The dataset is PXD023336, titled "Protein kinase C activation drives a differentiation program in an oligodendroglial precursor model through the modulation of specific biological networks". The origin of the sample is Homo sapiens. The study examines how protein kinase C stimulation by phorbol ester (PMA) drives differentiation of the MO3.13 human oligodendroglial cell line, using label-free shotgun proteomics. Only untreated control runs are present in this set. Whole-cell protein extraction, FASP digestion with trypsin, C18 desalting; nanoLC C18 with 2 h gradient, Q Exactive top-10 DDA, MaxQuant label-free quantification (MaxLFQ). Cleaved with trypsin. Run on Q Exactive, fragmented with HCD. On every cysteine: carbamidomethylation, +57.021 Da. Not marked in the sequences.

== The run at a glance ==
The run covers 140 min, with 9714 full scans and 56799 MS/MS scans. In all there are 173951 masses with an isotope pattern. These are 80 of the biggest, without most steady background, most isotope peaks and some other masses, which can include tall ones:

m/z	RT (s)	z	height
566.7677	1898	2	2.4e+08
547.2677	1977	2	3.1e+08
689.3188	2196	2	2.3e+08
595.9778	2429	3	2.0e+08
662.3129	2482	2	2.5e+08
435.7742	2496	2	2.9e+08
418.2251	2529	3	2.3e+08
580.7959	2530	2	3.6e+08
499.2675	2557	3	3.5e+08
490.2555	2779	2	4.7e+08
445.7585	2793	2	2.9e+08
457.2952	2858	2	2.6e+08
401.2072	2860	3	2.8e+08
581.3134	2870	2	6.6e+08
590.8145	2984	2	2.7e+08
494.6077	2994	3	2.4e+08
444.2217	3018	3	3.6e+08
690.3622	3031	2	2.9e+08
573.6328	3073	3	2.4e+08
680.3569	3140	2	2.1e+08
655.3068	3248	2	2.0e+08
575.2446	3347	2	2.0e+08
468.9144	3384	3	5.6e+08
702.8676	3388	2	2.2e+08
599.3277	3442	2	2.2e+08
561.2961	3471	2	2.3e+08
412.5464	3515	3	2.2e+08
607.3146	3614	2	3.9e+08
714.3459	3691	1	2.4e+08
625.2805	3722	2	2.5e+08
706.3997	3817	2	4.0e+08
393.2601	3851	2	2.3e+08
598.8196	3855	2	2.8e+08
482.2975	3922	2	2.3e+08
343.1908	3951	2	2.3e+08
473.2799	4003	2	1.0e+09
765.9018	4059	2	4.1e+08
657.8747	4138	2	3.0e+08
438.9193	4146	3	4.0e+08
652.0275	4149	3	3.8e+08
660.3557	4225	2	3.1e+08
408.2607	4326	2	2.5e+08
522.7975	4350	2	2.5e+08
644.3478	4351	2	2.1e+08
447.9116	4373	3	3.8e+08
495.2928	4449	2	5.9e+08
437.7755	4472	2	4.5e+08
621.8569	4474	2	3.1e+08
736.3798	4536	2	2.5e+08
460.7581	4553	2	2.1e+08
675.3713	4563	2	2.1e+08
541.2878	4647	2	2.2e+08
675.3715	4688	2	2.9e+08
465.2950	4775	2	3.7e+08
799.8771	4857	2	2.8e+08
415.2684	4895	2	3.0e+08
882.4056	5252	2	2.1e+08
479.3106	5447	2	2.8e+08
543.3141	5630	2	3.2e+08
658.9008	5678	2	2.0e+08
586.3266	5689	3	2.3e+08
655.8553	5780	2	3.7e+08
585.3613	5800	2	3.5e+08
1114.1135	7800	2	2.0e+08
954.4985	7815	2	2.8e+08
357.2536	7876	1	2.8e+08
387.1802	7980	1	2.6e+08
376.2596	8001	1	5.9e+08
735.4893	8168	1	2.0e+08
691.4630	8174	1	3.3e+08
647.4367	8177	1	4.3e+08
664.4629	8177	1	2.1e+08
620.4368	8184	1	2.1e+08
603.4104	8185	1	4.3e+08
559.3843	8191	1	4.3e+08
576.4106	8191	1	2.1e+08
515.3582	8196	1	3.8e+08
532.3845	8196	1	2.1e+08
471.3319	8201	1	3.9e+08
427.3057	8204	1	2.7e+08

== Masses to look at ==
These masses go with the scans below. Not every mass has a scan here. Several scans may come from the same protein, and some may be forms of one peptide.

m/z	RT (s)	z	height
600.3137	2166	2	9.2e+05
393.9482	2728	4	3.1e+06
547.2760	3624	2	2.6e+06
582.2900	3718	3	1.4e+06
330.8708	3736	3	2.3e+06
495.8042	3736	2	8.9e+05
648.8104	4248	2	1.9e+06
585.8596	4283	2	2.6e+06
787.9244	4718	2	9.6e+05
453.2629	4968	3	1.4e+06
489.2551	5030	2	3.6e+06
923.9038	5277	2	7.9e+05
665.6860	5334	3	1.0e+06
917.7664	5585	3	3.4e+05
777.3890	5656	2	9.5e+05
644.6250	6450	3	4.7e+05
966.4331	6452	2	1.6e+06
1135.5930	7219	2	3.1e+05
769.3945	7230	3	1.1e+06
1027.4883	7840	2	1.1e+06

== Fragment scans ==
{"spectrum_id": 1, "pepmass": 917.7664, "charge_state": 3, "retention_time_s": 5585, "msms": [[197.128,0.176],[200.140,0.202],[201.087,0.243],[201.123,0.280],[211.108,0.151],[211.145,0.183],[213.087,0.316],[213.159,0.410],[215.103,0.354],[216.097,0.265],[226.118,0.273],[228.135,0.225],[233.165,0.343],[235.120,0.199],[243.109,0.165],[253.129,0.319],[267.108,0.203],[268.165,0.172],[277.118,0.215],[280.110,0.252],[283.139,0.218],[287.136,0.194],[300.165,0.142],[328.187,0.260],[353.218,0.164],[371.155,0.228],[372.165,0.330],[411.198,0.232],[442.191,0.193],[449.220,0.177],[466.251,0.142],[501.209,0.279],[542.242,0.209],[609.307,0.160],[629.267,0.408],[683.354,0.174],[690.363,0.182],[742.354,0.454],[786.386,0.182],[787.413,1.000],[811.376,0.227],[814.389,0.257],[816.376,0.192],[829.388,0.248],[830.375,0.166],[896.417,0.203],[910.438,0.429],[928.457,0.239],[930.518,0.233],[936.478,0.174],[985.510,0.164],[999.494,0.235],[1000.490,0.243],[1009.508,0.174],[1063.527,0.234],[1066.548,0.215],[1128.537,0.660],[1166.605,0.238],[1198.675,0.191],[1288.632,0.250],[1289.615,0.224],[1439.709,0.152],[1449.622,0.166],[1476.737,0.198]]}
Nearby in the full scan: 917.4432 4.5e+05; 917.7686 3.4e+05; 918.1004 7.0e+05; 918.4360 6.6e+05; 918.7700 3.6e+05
Interpreted peaks: none
Hits: no confident match
Several fragments fit a peptide of similar m/z: AYHEQLSVAEITNACFEPANQMVK/3 at m/z 917.43, with 372.165 = b3, 501.209 = b4, 629.267 = b5, 690.363 = y6, 742.354 = b6, 787.413 = y7, 829.388 = b7, 928.457 = b8, 999.494 = b9, 1063.527 = y9, 1128.537 = b10

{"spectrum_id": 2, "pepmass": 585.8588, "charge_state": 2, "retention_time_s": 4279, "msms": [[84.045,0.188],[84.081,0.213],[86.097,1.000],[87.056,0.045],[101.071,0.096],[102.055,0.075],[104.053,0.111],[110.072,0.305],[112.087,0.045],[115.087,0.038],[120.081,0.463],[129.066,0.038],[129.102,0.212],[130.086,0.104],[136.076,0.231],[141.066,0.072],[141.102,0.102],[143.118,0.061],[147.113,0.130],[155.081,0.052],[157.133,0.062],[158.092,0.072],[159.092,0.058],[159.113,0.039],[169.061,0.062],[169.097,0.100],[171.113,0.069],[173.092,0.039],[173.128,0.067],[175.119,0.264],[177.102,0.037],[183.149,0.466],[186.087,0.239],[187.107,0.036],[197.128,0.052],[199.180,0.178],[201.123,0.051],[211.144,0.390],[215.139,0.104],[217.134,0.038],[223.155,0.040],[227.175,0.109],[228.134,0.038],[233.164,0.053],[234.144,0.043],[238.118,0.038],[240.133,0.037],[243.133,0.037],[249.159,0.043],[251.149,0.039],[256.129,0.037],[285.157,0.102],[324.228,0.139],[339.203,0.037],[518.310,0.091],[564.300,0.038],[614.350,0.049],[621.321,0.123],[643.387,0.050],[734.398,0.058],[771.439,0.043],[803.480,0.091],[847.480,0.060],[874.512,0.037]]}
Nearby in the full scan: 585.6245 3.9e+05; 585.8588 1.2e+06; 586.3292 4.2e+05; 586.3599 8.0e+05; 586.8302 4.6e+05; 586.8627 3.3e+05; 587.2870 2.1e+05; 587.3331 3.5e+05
Interpreted peaks: 147.113 = y1, 234.144 = y2, 564.300 = y6, 621.321 = y7, 734.398 = y8, 847.480 = y9, 211.144 = b2, 324.228 = b3, 129.102 = y1-18, 130.086 = y1-17, 183.149 = a2, 186.087 = int(GGA), 228.134 = int(IGG), 84.081 = imm K-17, 86.097 = imm L/I
Hits:
  IPLLIGGATTSK (very high)
Protein: Methionine synthase (MTR, Q99707)

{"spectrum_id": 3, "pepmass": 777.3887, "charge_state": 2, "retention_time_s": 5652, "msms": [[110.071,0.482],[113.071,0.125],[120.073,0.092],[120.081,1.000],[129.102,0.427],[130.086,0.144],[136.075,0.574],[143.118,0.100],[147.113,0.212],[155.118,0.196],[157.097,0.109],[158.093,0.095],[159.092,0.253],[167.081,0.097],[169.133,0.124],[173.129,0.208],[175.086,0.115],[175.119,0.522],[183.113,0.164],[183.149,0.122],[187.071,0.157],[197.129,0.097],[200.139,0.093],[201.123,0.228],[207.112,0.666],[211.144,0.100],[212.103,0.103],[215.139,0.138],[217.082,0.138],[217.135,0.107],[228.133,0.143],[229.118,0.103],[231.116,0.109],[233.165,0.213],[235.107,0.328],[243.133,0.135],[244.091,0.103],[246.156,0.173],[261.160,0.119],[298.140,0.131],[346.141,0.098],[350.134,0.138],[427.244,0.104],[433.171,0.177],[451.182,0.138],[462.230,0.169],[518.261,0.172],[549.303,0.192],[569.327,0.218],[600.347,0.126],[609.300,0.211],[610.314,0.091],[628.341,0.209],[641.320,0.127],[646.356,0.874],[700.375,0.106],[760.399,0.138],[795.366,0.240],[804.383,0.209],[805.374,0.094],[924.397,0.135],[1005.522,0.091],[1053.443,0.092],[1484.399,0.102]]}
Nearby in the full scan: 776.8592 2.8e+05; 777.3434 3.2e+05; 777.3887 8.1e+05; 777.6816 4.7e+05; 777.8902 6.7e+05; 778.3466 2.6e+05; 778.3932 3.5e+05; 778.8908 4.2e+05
Interpreted peaks: 147.113 = y1, 549.303 = y5, 646.356 = y6, 760.399 = y7, 235.107 = b2, 350.134 = b3, 451.182 = b4, 129.102 = y1-18, 130.086 = y1-17, 628.341 = y6-18, 433.171 = b4-18, 207.112 = a2, 120.081 = imm F
Hits:
  SFDTVIMNPPFGTK (very high)
Protein: rRNA N(6)-adenosine-methyltransferase METTL5 (METTL5, Q9NRN9)
Further peaks fit a co-eluting peptide: AFVHWYVGEGMEEGEFSEAR/3 at m/z 777.34, with 175.119 = y1, 246.156 = y2, 462.230 = y4, 609.300 = y5, 641.320 = b5, 795.366 = y7, 804.383 = b6, 1053.443 = y9

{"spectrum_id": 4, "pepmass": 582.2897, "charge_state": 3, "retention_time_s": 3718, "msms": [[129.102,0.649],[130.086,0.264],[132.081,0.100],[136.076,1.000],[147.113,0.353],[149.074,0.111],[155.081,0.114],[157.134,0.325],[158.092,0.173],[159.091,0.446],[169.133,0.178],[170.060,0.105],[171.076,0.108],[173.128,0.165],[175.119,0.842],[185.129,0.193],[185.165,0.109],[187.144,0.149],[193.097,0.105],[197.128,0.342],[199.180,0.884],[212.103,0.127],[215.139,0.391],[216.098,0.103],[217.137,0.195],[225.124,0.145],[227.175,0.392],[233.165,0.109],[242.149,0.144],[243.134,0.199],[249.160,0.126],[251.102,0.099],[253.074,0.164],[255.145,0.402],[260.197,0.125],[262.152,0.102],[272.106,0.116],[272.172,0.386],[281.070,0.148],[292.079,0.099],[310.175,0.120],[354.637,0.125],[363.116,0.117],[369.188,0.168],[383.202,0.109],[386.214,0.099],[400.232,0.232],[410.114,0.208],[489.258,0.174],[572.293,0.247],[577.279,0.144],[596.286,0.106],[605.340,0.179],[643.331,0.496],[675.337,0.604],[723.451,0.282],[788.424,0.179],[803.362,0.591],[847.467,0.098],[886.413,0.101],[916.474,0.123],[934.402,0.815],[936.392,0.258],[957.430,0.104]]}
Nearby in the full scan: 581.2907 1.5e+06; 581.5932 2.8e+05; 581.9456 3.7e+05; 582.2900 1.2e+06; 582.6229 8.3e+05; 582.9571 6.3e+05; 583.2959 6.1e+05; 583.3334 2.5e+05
Interpreted peaks: 175.119 = y1, 489.258 = y3, 675.337 = y4, 788.424 = y5, 916.474 = y7, 886.413 = b9, 957.430 = b10, 158.092 = y1-17, 596.286 = b6-17, 272.172 = a3, 242.149 = int(GAI), 159.091 = imm W
Hits:
  KGNAQNTDGAIWQWR (high)
Protein: E3 ubiquitin-protein ligase TRIP12 (TRIP12, Q14669)
Further peaks fit a co-eluting peptide: IIMCAWNPR/2 at m/z 580.79, with 227.175 = b2, 386.214 = y3, 572.293 = y4, 643.331 = y5, 803.362 = y6, 934.402 = y7

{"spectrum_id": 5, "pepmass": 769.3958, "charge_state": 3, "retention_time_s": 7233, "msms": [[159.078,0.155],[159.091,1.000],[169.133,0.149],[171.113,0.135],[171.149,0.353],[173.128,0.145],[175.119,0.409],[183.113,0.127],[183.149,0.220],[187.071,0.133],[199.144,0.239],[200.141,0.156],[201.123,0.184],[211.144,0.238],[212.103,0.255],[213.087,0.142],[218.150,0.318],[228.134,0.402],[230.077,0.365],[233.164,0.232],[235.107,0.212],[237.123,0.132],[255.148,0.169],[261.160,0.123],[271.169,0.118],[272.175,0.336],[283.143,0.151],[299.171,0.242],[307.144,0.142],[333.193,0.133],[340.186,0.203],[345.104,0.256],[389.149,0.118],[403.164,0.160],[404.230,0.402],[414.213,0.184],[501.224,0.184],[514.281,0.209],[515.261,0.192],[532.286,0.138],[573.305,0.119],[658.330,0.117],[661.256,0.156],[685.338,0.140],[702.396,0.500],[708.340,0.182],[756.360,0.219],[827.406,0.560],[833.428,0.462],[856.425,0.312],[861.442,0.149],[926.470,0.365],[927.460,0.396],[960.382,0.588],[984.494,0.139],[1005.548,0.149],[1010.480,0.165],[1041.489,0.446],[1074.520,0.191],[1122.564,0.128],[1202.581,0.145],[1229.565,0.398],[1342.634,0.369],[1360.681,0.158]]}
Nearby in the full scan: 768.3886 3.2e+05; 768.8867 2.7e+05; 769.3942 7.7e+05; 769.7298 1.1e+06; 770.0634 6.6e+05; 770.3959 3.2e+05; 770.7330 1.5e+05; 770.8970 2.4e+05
Interpreted peaks: 218.150 = y2, 404.230 = y3, 532.286 = y4, 702.396 = y6, 833.428 = y7, 856.425 = b7, 927.460 = b8, 1074.520 = b9, 1202.581 = b11, 1360.681 = b13, 200.141 = y2-18, 201.123 = y2-17, 514.281 = y4-18, 515.261 = y4-17, 1342.634 = b13-18, 299.171 = int(GLQ), 340.186 = int(PLE), 389.149 = int(CLD), 403.164 = int(LEC), 159.091 = imm W
Hits:
  KPLECLDAFGATGIMGLQWAK (very high)
Protein: tRNA (guanine(27)-N(2))-dimethyltransferase (TRMT1L, Q7Z2T5)

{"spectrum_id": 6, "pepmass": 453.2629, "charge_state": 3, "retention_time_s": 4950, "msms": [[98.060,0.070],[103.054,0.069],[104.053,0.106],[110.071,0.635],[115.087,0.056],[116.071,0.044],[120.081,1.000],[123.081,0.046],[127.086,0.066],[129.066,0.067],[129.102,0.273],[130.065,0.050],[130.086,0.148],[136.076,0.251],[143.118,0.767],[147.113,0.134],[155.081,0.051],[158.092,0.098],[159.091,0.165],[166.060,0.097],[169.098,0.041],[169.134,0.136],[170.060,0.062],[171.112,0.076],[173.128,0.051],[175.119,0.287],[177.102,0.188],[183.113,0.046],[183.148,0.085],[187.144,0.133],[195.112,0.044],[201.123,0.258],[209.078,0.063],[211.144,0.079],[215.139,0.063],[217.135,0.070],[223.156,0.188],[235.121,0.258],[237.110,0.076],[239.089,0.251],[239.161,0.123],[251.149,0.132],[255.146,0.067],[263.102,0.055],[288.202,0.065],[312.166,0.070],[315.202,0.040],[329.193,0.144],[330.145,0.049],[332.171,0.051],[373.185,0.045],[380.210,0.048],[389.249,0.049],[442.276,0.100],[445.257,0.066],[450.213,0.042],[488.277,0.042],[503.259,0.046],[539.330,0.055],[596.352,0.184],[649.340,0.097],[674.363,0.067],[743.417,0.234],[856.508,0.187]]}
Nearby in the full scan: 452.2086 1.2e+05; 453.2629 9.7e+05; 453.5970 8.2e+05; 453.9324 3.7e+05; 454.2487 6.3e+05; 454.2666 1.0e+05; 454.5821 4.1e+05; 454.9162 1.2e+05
Interpreted peaks: 175.119 = y1, 329.193 = y3, 442.276 = y4, 539.330 = y5, 596.352 = y6, 743.417 = y7, 856.508 = y8, 171.112 = b2, 158.092 = y1-17, 255.146 = y2-17, 312.166 = y3-17, 143.118 = a2, 127.086 = int(GP-28), 155.081 = int(GP), 183.148 = int(LP-28), 195.112 = int(PP), 211.144 = int(LP), 223.156 = int(HL-28), 251.149 = int(HL), 332.171 = int(PPH), 445.257 = int(LPPH), 110.071 = imm H, 120.081 = imm F
Hits:
  GLPPHLFGPLGPR (very high)
Protein: E3 ubiquitin-protein ligase TRIP12 (TRIP12, Q14669)

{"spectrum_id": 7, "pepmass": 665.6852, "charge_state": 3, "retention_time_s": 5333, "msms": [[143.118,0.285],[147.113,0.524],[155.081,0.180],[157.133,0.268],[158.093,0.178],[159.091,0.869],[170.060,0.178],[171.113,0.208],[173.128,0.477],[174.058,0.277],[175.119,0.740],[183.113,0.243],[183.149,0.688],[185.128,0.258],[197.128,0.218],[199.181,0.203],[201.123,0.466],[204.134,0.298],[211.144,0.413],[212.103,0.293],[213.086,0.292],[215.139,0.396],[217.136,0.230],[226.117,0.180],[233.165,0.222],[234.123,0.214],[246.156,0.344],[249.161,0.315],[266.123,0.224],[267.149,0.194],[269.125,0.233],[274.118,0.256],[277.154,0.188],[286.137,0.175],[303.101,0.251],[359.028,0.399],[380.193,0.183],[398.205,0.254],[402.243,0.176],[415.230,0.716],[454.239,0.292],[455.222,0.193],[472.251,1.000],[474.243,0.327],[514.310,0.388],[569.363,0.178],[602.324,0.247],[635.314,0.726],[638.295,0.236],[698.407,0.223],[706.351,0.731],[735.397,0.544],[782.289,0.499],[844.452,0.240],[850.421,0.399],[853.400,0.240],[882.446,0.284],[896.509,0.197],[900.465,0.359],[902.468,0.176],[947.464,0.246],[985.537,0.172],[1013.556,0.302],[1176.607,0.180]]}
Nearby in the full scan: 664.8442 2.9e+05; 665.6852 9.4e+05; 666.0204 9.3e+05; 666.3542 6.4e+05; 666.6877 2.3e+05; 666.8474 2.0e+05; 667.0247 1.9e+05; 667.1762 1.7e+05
Interpreted peaks: 147.113 = y1, 204.134 = y2, 415.230 = y4, 472.251 = y5, 635.314 = y6, 706.351 = y7, 569.363 = b5, 698.407 = b6, 900.465 = b8, 1013.556 = b9, 1176.607 = b10, 398.205 = y4-17, 455.222 = y5-17, 269.125 = int(GPN)
Hits:
  KLDIVEDSIYIAYGPNGK (very high)
Protein: RNA-binding protein 12 (RBM12, Q9NTZ6)

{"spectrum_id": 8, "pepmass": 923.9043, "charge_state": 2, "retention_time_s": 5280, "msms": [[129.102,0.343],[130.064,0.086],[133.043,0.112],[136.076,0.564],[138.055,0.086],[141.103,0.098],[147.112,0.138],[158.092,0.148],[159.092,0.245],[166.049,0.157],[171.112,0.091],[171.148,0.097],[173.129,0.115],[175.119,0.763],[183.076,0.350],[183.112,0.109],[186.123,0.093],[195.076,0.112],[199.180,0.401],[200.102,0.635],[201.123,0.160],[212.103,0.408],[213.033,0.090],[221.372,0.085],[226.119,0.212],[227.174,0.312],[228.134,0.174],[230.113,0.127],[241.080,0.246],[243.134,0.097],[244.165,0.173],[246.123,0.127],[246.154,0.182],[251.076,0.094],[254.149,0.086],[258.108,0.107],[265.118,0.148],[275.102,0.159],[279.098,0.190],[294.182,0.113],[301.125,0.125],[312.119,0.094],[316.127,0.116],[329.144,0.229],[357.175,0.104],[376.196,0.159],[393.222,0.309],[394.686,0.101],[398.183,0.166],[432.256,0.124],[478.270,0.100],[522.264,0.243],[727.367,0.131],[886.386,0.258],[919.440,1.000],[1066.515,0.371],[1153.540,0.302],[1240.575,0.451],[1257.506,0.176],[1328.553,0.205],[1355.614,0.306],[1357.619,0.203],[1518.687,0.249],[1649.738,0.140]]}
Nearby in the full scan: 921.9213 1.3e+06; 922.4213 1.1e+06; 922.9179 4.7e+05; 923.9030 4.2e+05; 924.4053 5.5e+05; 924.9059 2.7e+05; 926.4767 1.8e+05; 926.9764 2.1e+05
Interpreted peaks: 175.119 = y1, 246.154 = y2, 393.222 = y3, 522.264 = y4, 919.440 = y7, 1066.515 = y8, 1153.540 = y9, 1240.575 = y10, 1355.614 = y11, 1518.687 = y12, 200.102 = b2, 329.144 = b3, 158.092 = y1-17, 376.196 = y3-17, 183.076 = b2-17, 312.119 = b3-17, 212.103 = int(PN), 230.113 = int(QE-28), 258.108 = int(QE), 279.098 = int(YD), 316.127 = int(WE), 398.183 = int(PNW), 136.076 = imm Y, 159.092 = imm W
Hits:
  AQEYDSSFPNWEFAR (very high)
Protein: Kinesin-like protein KIF2C (KIF2C, Q99661)

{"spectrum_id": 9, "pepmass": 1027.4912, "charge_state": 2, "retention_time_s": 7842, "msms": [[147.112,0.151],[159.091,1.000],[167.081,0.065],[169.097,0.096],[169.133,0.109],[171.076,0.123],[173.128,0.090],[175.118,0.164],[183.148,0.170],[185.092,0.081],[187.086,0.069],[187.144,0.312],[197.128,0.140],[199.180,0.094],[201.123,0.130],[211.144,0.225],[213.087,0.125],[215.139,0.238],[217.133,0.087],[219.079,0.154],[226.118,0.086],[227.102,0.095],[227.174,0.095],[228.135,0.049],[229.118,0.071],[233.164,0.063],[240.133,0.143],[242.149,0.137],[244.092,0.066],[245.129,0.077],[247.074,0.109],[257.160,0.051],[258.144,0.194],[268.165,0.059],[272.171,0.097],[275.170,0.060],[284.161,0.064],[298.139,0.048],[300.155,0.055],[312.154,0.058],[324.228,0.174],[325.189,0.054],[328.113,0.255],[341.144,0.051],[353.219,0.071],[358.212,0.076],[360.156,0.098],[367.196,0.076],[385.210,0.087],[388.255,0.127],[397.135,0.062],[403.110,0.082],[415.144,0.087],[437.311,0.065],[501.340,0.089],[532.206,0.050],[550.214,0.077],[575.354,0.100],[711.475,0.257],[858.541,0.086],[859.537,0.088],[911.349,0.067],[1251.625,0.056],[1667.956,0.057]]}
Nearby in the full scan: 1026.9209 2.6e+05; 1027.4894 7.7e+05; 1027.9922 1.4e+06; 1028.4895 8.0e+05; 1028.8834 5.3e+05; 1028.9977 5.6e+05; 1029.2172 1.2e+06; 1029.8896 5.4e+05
Interpreted peaks: 147.112 = y1, 275.170 = y2, 388.255 = y3, 501.340 = y4, 711.475 = y6, 858.541 = y7, 247.074 = b2, 257.160 = y2-18, 258.144 = y2-17, 415.144 = b3-18, 219.079 = a2, 324.228 = int(PLL), 328.113 = int(PDD), 358.212 = int(FPL), 437.311 = int(PLLL), 159.091 = imm W, 859.537 = y7 isotope
Hits:
  DMWPDDSYWFPLLLQK (high)
Protein: Oxidized purine nucleoside triphosphate hydrolase (NUDT1, P36639)

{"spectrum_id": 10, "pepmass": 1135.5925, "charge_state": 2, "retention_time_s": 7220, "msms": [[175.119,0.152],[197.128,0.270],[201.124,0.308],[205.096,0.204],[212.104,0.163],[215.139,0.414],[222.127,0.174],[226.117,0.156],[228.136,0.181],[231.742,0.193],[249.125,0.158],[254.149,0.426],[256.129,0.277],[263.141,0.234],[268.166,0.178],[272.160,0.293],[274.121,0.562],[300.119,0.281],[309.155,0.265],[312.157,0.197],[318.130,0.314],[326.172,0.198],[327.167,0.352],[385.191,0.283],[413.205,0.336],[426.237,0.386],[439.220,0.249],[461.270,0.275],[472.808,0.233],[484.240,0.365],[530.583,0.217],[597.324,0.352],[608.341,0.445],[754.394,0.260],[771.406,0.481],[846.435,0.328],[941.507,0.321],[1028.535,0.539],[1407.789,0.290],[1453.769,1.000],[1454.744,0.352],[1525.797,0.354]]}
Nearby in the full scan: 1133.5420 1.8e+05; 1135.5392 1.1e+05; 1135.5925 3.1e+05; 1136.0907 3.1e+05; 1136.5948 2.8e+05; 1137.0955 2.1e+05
Interpreted peaks: 461.270 = y4, 608.341 = y5, 771.406 = y6, 941.507 = y8, 1028.535 = y9, 1453.769 = y14, 215.139 = b2, 754.394 = y15-17(2+), 197.128 = b2-18, 326.172 = b3-18, 413.205 = b4-18, 597.324 = b6-18, 254.149 = int(SLA-18), 256.129 = int(PAS), 272.160 = int(SLA), 274.121 = int(AMA), 300.119 = int(TES-18), 318.130 = int(TES), 327.167 = int(APAS), 426.237 = int(PASAV)
Hits:
  LTESLAMAPASAVSGLYFSNLK (high)
Protein: Methionine synthase (MTR, Q99707)

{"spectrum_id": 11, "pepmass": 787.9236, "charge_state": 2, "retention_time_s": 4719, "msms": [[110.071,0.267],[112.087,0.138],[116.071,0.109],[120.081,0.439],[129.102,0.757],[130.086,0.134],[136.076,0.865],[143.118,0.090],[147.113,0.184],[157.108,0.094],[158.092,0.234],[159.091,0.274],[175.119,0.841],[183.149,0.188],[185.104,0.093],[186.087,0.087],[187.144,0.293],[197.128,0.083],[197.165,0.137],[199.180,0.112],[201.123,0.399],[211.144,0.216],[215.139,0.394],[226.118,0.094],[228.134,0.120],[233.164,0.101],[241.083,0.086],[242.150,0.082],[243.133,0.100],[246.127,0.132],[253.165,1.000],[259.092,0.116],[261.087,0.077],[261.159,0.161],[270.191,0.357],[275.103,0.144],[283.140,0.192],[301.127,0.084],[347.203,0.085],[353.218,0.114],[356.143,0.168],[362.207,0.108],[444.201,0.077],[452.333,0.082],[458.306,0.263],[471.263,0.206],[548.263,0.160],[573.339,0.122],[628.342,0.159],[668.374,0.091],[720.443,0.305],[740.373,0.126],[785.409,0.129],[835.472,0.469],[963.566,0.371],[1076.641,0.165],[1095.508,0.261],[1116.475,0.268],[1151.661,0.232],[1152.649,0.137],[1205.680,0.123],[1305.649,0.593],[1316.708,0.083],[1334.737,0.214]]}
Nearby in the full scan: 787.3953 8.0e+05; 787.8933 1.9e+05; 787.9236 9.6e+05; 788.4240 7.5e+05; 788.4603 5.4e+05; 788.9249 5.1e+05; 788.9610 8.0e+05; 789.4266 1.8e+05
Interpreted peaks: 175.119 = y1, 740.373 = y6, 1095.508 = y9, 548.263 = y9(2+), 1305.649 = y11, 270.191 = b2, 835.472 = b7, 157.108 = y1-18, 158.092 = y1-17, 253.165 = b2-17, 356.143 = int(PEE), 112.087 = imm R-17, 136.076 = imm Y
Hits:
  IRPLPEEMLSYAR (high)
Protein: Exosome complex component 10 (EXOSC10, Q01780)
Further peaks fit a co-eluting peptide: KIEEIKDFLLTAR/2 at m/z 788.46, with 347.203 = y3, 720.443 = y6, 963.566 = y8, 1076.641 = y9, 1205.680 = y10, 1334.737 = y11

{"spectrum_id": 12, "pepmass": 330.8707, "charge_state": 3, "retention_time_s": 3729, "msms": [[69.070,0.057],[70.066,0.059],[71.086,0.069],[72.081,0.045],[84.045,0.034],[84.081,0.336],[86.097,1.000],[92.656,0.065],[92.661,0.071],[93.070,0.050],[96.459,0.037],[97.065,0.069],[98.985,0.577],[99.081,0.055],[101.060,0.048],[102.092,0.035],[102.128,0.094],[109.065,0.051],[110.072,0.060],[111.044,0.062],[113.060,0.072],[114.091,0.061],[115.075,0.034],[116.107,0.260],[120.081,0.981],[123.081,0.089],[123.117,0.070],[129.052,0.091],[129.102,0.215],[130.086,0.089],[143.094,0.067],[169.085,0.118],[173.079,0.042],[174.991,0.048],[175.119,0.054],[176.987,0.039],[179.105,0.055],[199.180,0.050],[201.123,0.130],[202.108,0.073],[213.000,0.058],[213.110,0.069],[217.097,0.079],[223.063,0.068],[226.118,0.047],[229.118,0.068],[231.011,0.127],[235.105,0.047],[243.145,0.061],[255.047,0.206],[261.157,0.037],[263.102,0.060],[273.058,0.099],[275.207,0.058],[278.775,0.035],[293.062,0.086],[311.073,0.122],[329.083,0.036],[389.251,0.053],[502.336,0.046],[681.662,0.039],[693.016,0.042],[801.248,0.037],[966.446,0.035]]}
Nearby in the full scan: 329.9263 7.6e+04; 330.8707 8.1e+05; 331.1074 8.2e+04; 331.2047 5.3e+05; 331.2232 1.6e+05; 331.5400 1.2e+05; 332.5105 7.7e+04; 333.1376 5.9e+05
Interpreted peaks: 275.207 = y2, 389.251 = y3, 502.336 = y4, 261.157 = b2, 129.102 = y1-18, 130.086 = y1-17, 243.145 = b2-18, 84.081 = imm K-17, 86.097 = imm L/I, 120.081 = imm F
Hits:
  LFDLLNKK (high)
Protein: Kinesin-like protein KIF2C (KIF2C, Q99661)

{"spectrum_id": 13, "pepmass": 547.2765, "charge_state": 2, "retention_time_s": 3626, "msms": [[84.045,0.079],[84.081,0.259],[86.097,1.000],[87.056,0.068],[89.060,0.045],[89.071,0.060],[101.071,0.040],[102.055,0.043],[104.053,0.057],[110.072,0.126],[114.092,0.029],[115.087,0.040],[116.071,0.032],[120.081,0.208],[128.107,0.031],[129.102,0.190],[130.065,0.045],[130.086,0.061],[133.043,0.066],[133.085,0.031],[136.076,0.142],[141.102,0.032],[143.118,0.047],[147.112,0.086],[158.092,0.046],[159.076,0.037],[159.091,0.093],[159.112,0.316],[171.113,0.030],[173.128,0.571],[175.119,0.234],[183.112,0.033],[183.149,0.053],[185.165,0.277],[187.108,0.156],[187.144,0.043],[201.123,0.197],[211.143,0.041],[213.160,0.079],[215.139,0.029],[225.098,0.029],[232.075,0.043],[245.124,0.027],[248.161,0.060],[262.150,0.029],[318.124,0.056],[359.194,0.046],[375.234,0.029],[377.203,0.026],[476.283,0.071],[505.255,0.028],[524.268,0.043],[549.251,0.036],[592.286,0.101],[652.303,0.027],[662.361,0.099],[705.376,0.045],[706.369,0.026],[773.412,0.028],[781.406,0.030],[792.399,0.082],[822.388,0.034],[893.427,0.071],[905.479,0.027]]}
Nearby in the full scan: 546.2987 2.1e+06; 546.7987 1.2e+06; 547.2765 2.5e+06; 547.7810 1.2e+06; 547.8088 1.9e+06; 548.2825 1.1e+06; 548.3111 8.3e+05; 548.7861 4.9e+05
Interpreted peaks: 175.119 = y1, 262.150 = y2, 375.234 = y3, 476.283 = y4, 662.361 = y5, 822.388 = y6, 893.427 = y7, 201.123 = b2, 158.092 = y1-17, 245.124 = y2-17, 183.112 = b2-18, 173.128 = a2, 187.144 = int(TL-28), 215.139 = int(TL), 232.075 = int(AC), 86.097 = imm L/I, 133.043 = imm C(cam), 159.091 = imm W
Hits:
  SIACWTLSR (very high)
Protein: Transportin-2 (TNPO2, O14787)
Further peaks fit a co-eluting peptide: SVLSLSAVCR/2 at m/z 546.30, with 187.108 = b2, 505.255 = y4, 592.286 = y5, 792.399 = y7, 905.479 = y8

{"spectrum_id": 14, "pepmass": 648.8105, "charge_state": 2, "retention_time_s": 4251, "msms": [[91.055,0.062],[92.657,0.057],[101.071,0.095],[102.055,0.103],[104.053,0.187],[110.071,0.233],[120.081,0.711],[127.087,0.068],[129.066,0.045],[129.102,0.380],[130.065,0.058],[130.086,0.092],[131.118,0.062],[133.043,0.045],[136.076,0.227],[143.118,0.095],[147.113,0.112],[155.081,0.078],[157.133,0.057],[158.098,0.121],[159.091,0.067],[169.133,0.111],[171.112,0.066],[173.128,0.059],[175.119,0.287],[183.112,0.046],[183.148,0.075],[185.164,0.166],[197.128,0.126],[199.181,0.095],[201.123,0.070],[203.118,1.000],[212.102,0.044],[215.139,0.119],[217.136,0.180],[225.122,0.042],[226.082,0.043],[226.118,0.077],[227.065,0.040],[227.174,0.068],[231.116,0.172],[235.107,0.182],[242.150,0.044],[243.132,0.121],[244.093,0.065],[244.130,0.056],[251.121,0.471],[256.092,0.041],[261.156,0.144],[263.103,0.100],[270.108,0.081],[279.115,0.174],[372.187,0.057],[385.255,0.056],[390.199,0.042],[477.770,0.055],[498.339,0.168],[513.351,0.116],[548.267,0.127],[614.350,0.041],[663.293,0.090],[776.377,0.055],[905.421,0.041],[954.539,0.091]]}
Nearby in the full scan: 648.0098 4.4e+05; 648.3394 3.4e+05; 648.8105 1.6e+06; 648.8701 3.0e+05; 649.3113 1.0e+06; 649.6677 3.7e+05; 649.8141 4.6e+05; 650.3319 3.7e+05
Interpreted peaks: 147.113 = y1, 261.156 = y2, 390.199 = y3, 548.267 = y5, 663.293 = y6, 776.377 = y7, 905.421 = y8, 279.115 = b2, 129.102 = y1-18, 130.086 = y1-17, 244.130 = y2-17, 372.187 = y3-18, 251.121 = a2, 102.055 = imm E, 104.053 = imm M, 120.081 = imm F
Hits:
  FMIELDGTENK (very high)
Protein: Beta-enolase (ENO3, P13929)

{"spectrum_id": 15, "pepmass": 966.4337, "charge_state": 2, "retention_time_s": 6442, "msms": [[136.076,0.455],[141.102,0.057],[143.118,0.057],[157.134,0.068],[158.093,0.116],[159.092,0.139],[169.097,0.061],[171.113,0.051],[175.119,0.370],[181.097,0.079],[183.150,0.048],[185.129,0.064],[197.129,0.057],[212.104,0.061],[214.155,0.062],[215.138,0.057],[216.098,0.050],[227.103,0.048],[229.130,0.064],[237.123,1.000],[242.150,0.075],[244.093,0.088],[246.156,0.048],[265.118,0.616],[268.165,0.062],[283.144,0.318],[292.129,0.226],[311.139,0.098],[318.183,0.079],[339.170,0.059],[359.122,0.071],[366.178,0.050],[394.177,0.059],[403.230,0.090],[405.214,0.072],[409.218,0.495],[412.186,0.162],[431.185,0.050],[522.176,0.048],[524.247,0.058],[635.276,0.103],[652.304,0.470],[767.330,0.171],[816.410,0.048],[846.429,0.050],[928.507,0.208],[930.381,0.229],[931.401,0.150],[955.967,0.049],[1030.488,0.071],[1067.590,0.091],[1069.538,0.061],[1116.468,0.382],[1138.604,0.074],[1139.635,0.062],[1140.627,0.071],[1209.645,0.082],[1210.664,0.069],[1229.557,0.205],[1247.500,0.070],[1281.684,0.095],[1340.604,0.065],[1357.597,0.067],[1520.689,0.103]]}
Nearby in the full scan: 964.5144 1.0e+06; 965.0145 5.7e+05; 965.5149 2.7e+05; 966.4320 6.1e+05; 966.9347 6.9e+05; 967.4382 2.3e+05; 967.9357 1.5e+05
Interpreted peaks: 175.119 = y1, 246.156 = y2, 409.218 = y3, 524.247 = y4, 652.304 = y5, 767.330 = y6, 1116.468 = y8, 1229.557 = y9, 1520.689 = y11, 265.118 = b2, 412.186 = b3, 158.093 = y1-17, 229.130 = y2-17, 635.276 = y5-17, 394.177 = b3-18, 237.123 = a2, 214.155 = int(QL-28), 216.098 = int(DQ-28), 242.150 = int(QL), 244.093 = int(DQ), 283.144 = int(YF-28), 292.129 = int(YQ), 311.139 = int(YF), 359.122 = int(DQD), 405.214 = int(YQL), 136.076 = imm Y, 159.092 = imm W
Hits:
  TYFYQLWYDQDYAR (very high)
Protein: DNA (cytosine-5)-methyltransferase 1 (DNMT1, P26358)

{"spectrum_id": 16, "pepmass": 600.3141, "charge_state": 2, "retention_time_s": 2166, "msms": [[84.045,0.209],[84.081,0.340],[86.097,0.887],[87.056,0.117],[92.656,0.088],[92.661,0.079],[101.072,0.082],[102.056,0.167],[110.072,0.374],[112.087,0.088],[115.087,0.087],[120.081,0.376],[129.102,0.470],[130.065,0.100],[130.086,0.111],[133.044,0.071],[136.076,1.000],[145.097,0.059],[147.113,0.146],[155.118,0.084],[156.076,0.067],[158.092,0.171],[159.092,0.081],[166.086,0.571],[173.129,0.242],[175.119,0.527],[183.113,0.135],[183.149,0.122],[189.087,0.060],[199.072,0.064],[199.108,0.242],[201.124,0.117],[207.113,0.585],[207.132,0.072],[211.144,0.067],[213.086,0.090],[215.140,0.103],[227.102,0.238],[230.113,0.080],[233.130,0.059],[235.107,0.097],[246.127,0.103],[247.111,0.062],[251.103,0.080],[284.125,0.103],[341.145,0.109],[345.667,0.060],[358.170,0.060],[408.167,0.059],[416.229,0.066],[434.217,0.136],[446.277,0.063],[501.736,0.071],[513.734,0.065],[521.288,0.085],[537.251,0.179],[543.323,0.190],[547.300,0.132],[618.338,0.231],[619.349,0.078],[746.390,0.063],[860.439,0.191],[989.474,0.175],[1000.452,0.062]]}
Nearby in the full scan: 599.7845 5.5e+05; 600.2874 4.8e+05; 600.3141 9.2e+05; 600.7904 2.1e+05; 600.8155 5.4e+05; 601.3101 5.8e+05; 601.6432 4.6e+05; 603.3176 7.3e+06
Interpreted peaks: 175.119 = y1, 434.217 = y3, 547.300 = y4, 618.338 = y5, 746.390 = y6, 860.439 = y7, 989.474 = y8, 211.144 = b2, 158.092 = y1-17, 183.149 = a2, 341.145 = int(PEN), 84.045 = imm E-18, 86.097 = imm L/I, 87.056 = imm N, 101.072 = imm Q, 102.056 = imm E, 112.087 = imm R-17
Hits:
  LPENQAIQMR (very high)
Protein: Integrator complex subunit 4 (INTS4, Q96HW7)

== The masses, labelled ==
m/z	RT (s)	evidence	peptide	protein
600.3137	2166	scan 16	LPENQAIQMR	INTS4
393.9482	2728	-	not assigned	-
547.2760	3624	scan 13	SIACWTLSR	TNPO2
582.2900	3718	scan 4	KGNAQNTDGAIWQWR	TRIP12
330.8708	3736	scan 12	LFDLLNKK	KIF2C
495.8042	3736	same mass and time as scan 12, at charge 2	LFDLLNKK	KIF2C
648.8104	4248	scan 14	FMIELDGTENK	ENO3
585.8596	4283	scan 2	IPLLIGGATTSK	MTR
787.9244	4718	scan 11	IRPLPEEMLSYAR	EXOSC10
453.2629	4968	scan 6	GLPPHLFGPLGPR	TRIP12
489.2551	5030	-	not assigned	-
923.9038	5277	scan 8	AQEYDSSFPNWEFAR	KIF2C
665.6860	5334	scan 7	KLDIVEDSIYIAYGPNGK	RBM12
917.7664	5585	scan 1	not assigned	-
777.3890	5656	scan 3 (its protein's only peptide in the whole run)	SFDTVIMNPPFGTK	METTL5 (rests on one peptide)
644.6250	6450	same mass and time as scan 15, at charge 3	TYFYQLWYDQDYAR	DNMT1
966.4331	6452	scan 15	TYFYQLWYDQDYAR	DNMT1
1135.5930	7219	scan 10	LTESLAMAPASAVSGLYFSNLK	MTR
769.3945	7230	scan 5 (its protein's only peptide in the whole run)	KPLECLDAFGATGIMGLQWAK	TRMT1L (rests on one peptide)
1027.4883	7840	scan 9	DMWPDDSYWFPLLLQK	NUDT1

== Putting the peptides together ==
- Scans 2 and 10: 2 peptides of Methionine synthase (MTR, Q99707). These scans cover residues 854-865 and 1203-1224 of its 1265 residues.
- Scans 4 and 6: 2 peptides of E3 ubiquitin-protein ligase TRIP12 (TRIP12, Q14669). These scans cover residues 410-422 and 752-766 of its 1992 residues.
- Scans 8 and 12: 2 peptides of Kinesin-like protein KIF2C (KIF2C, Q99661). These scans cover residues 220-234 and 409-416 of its 725 residues.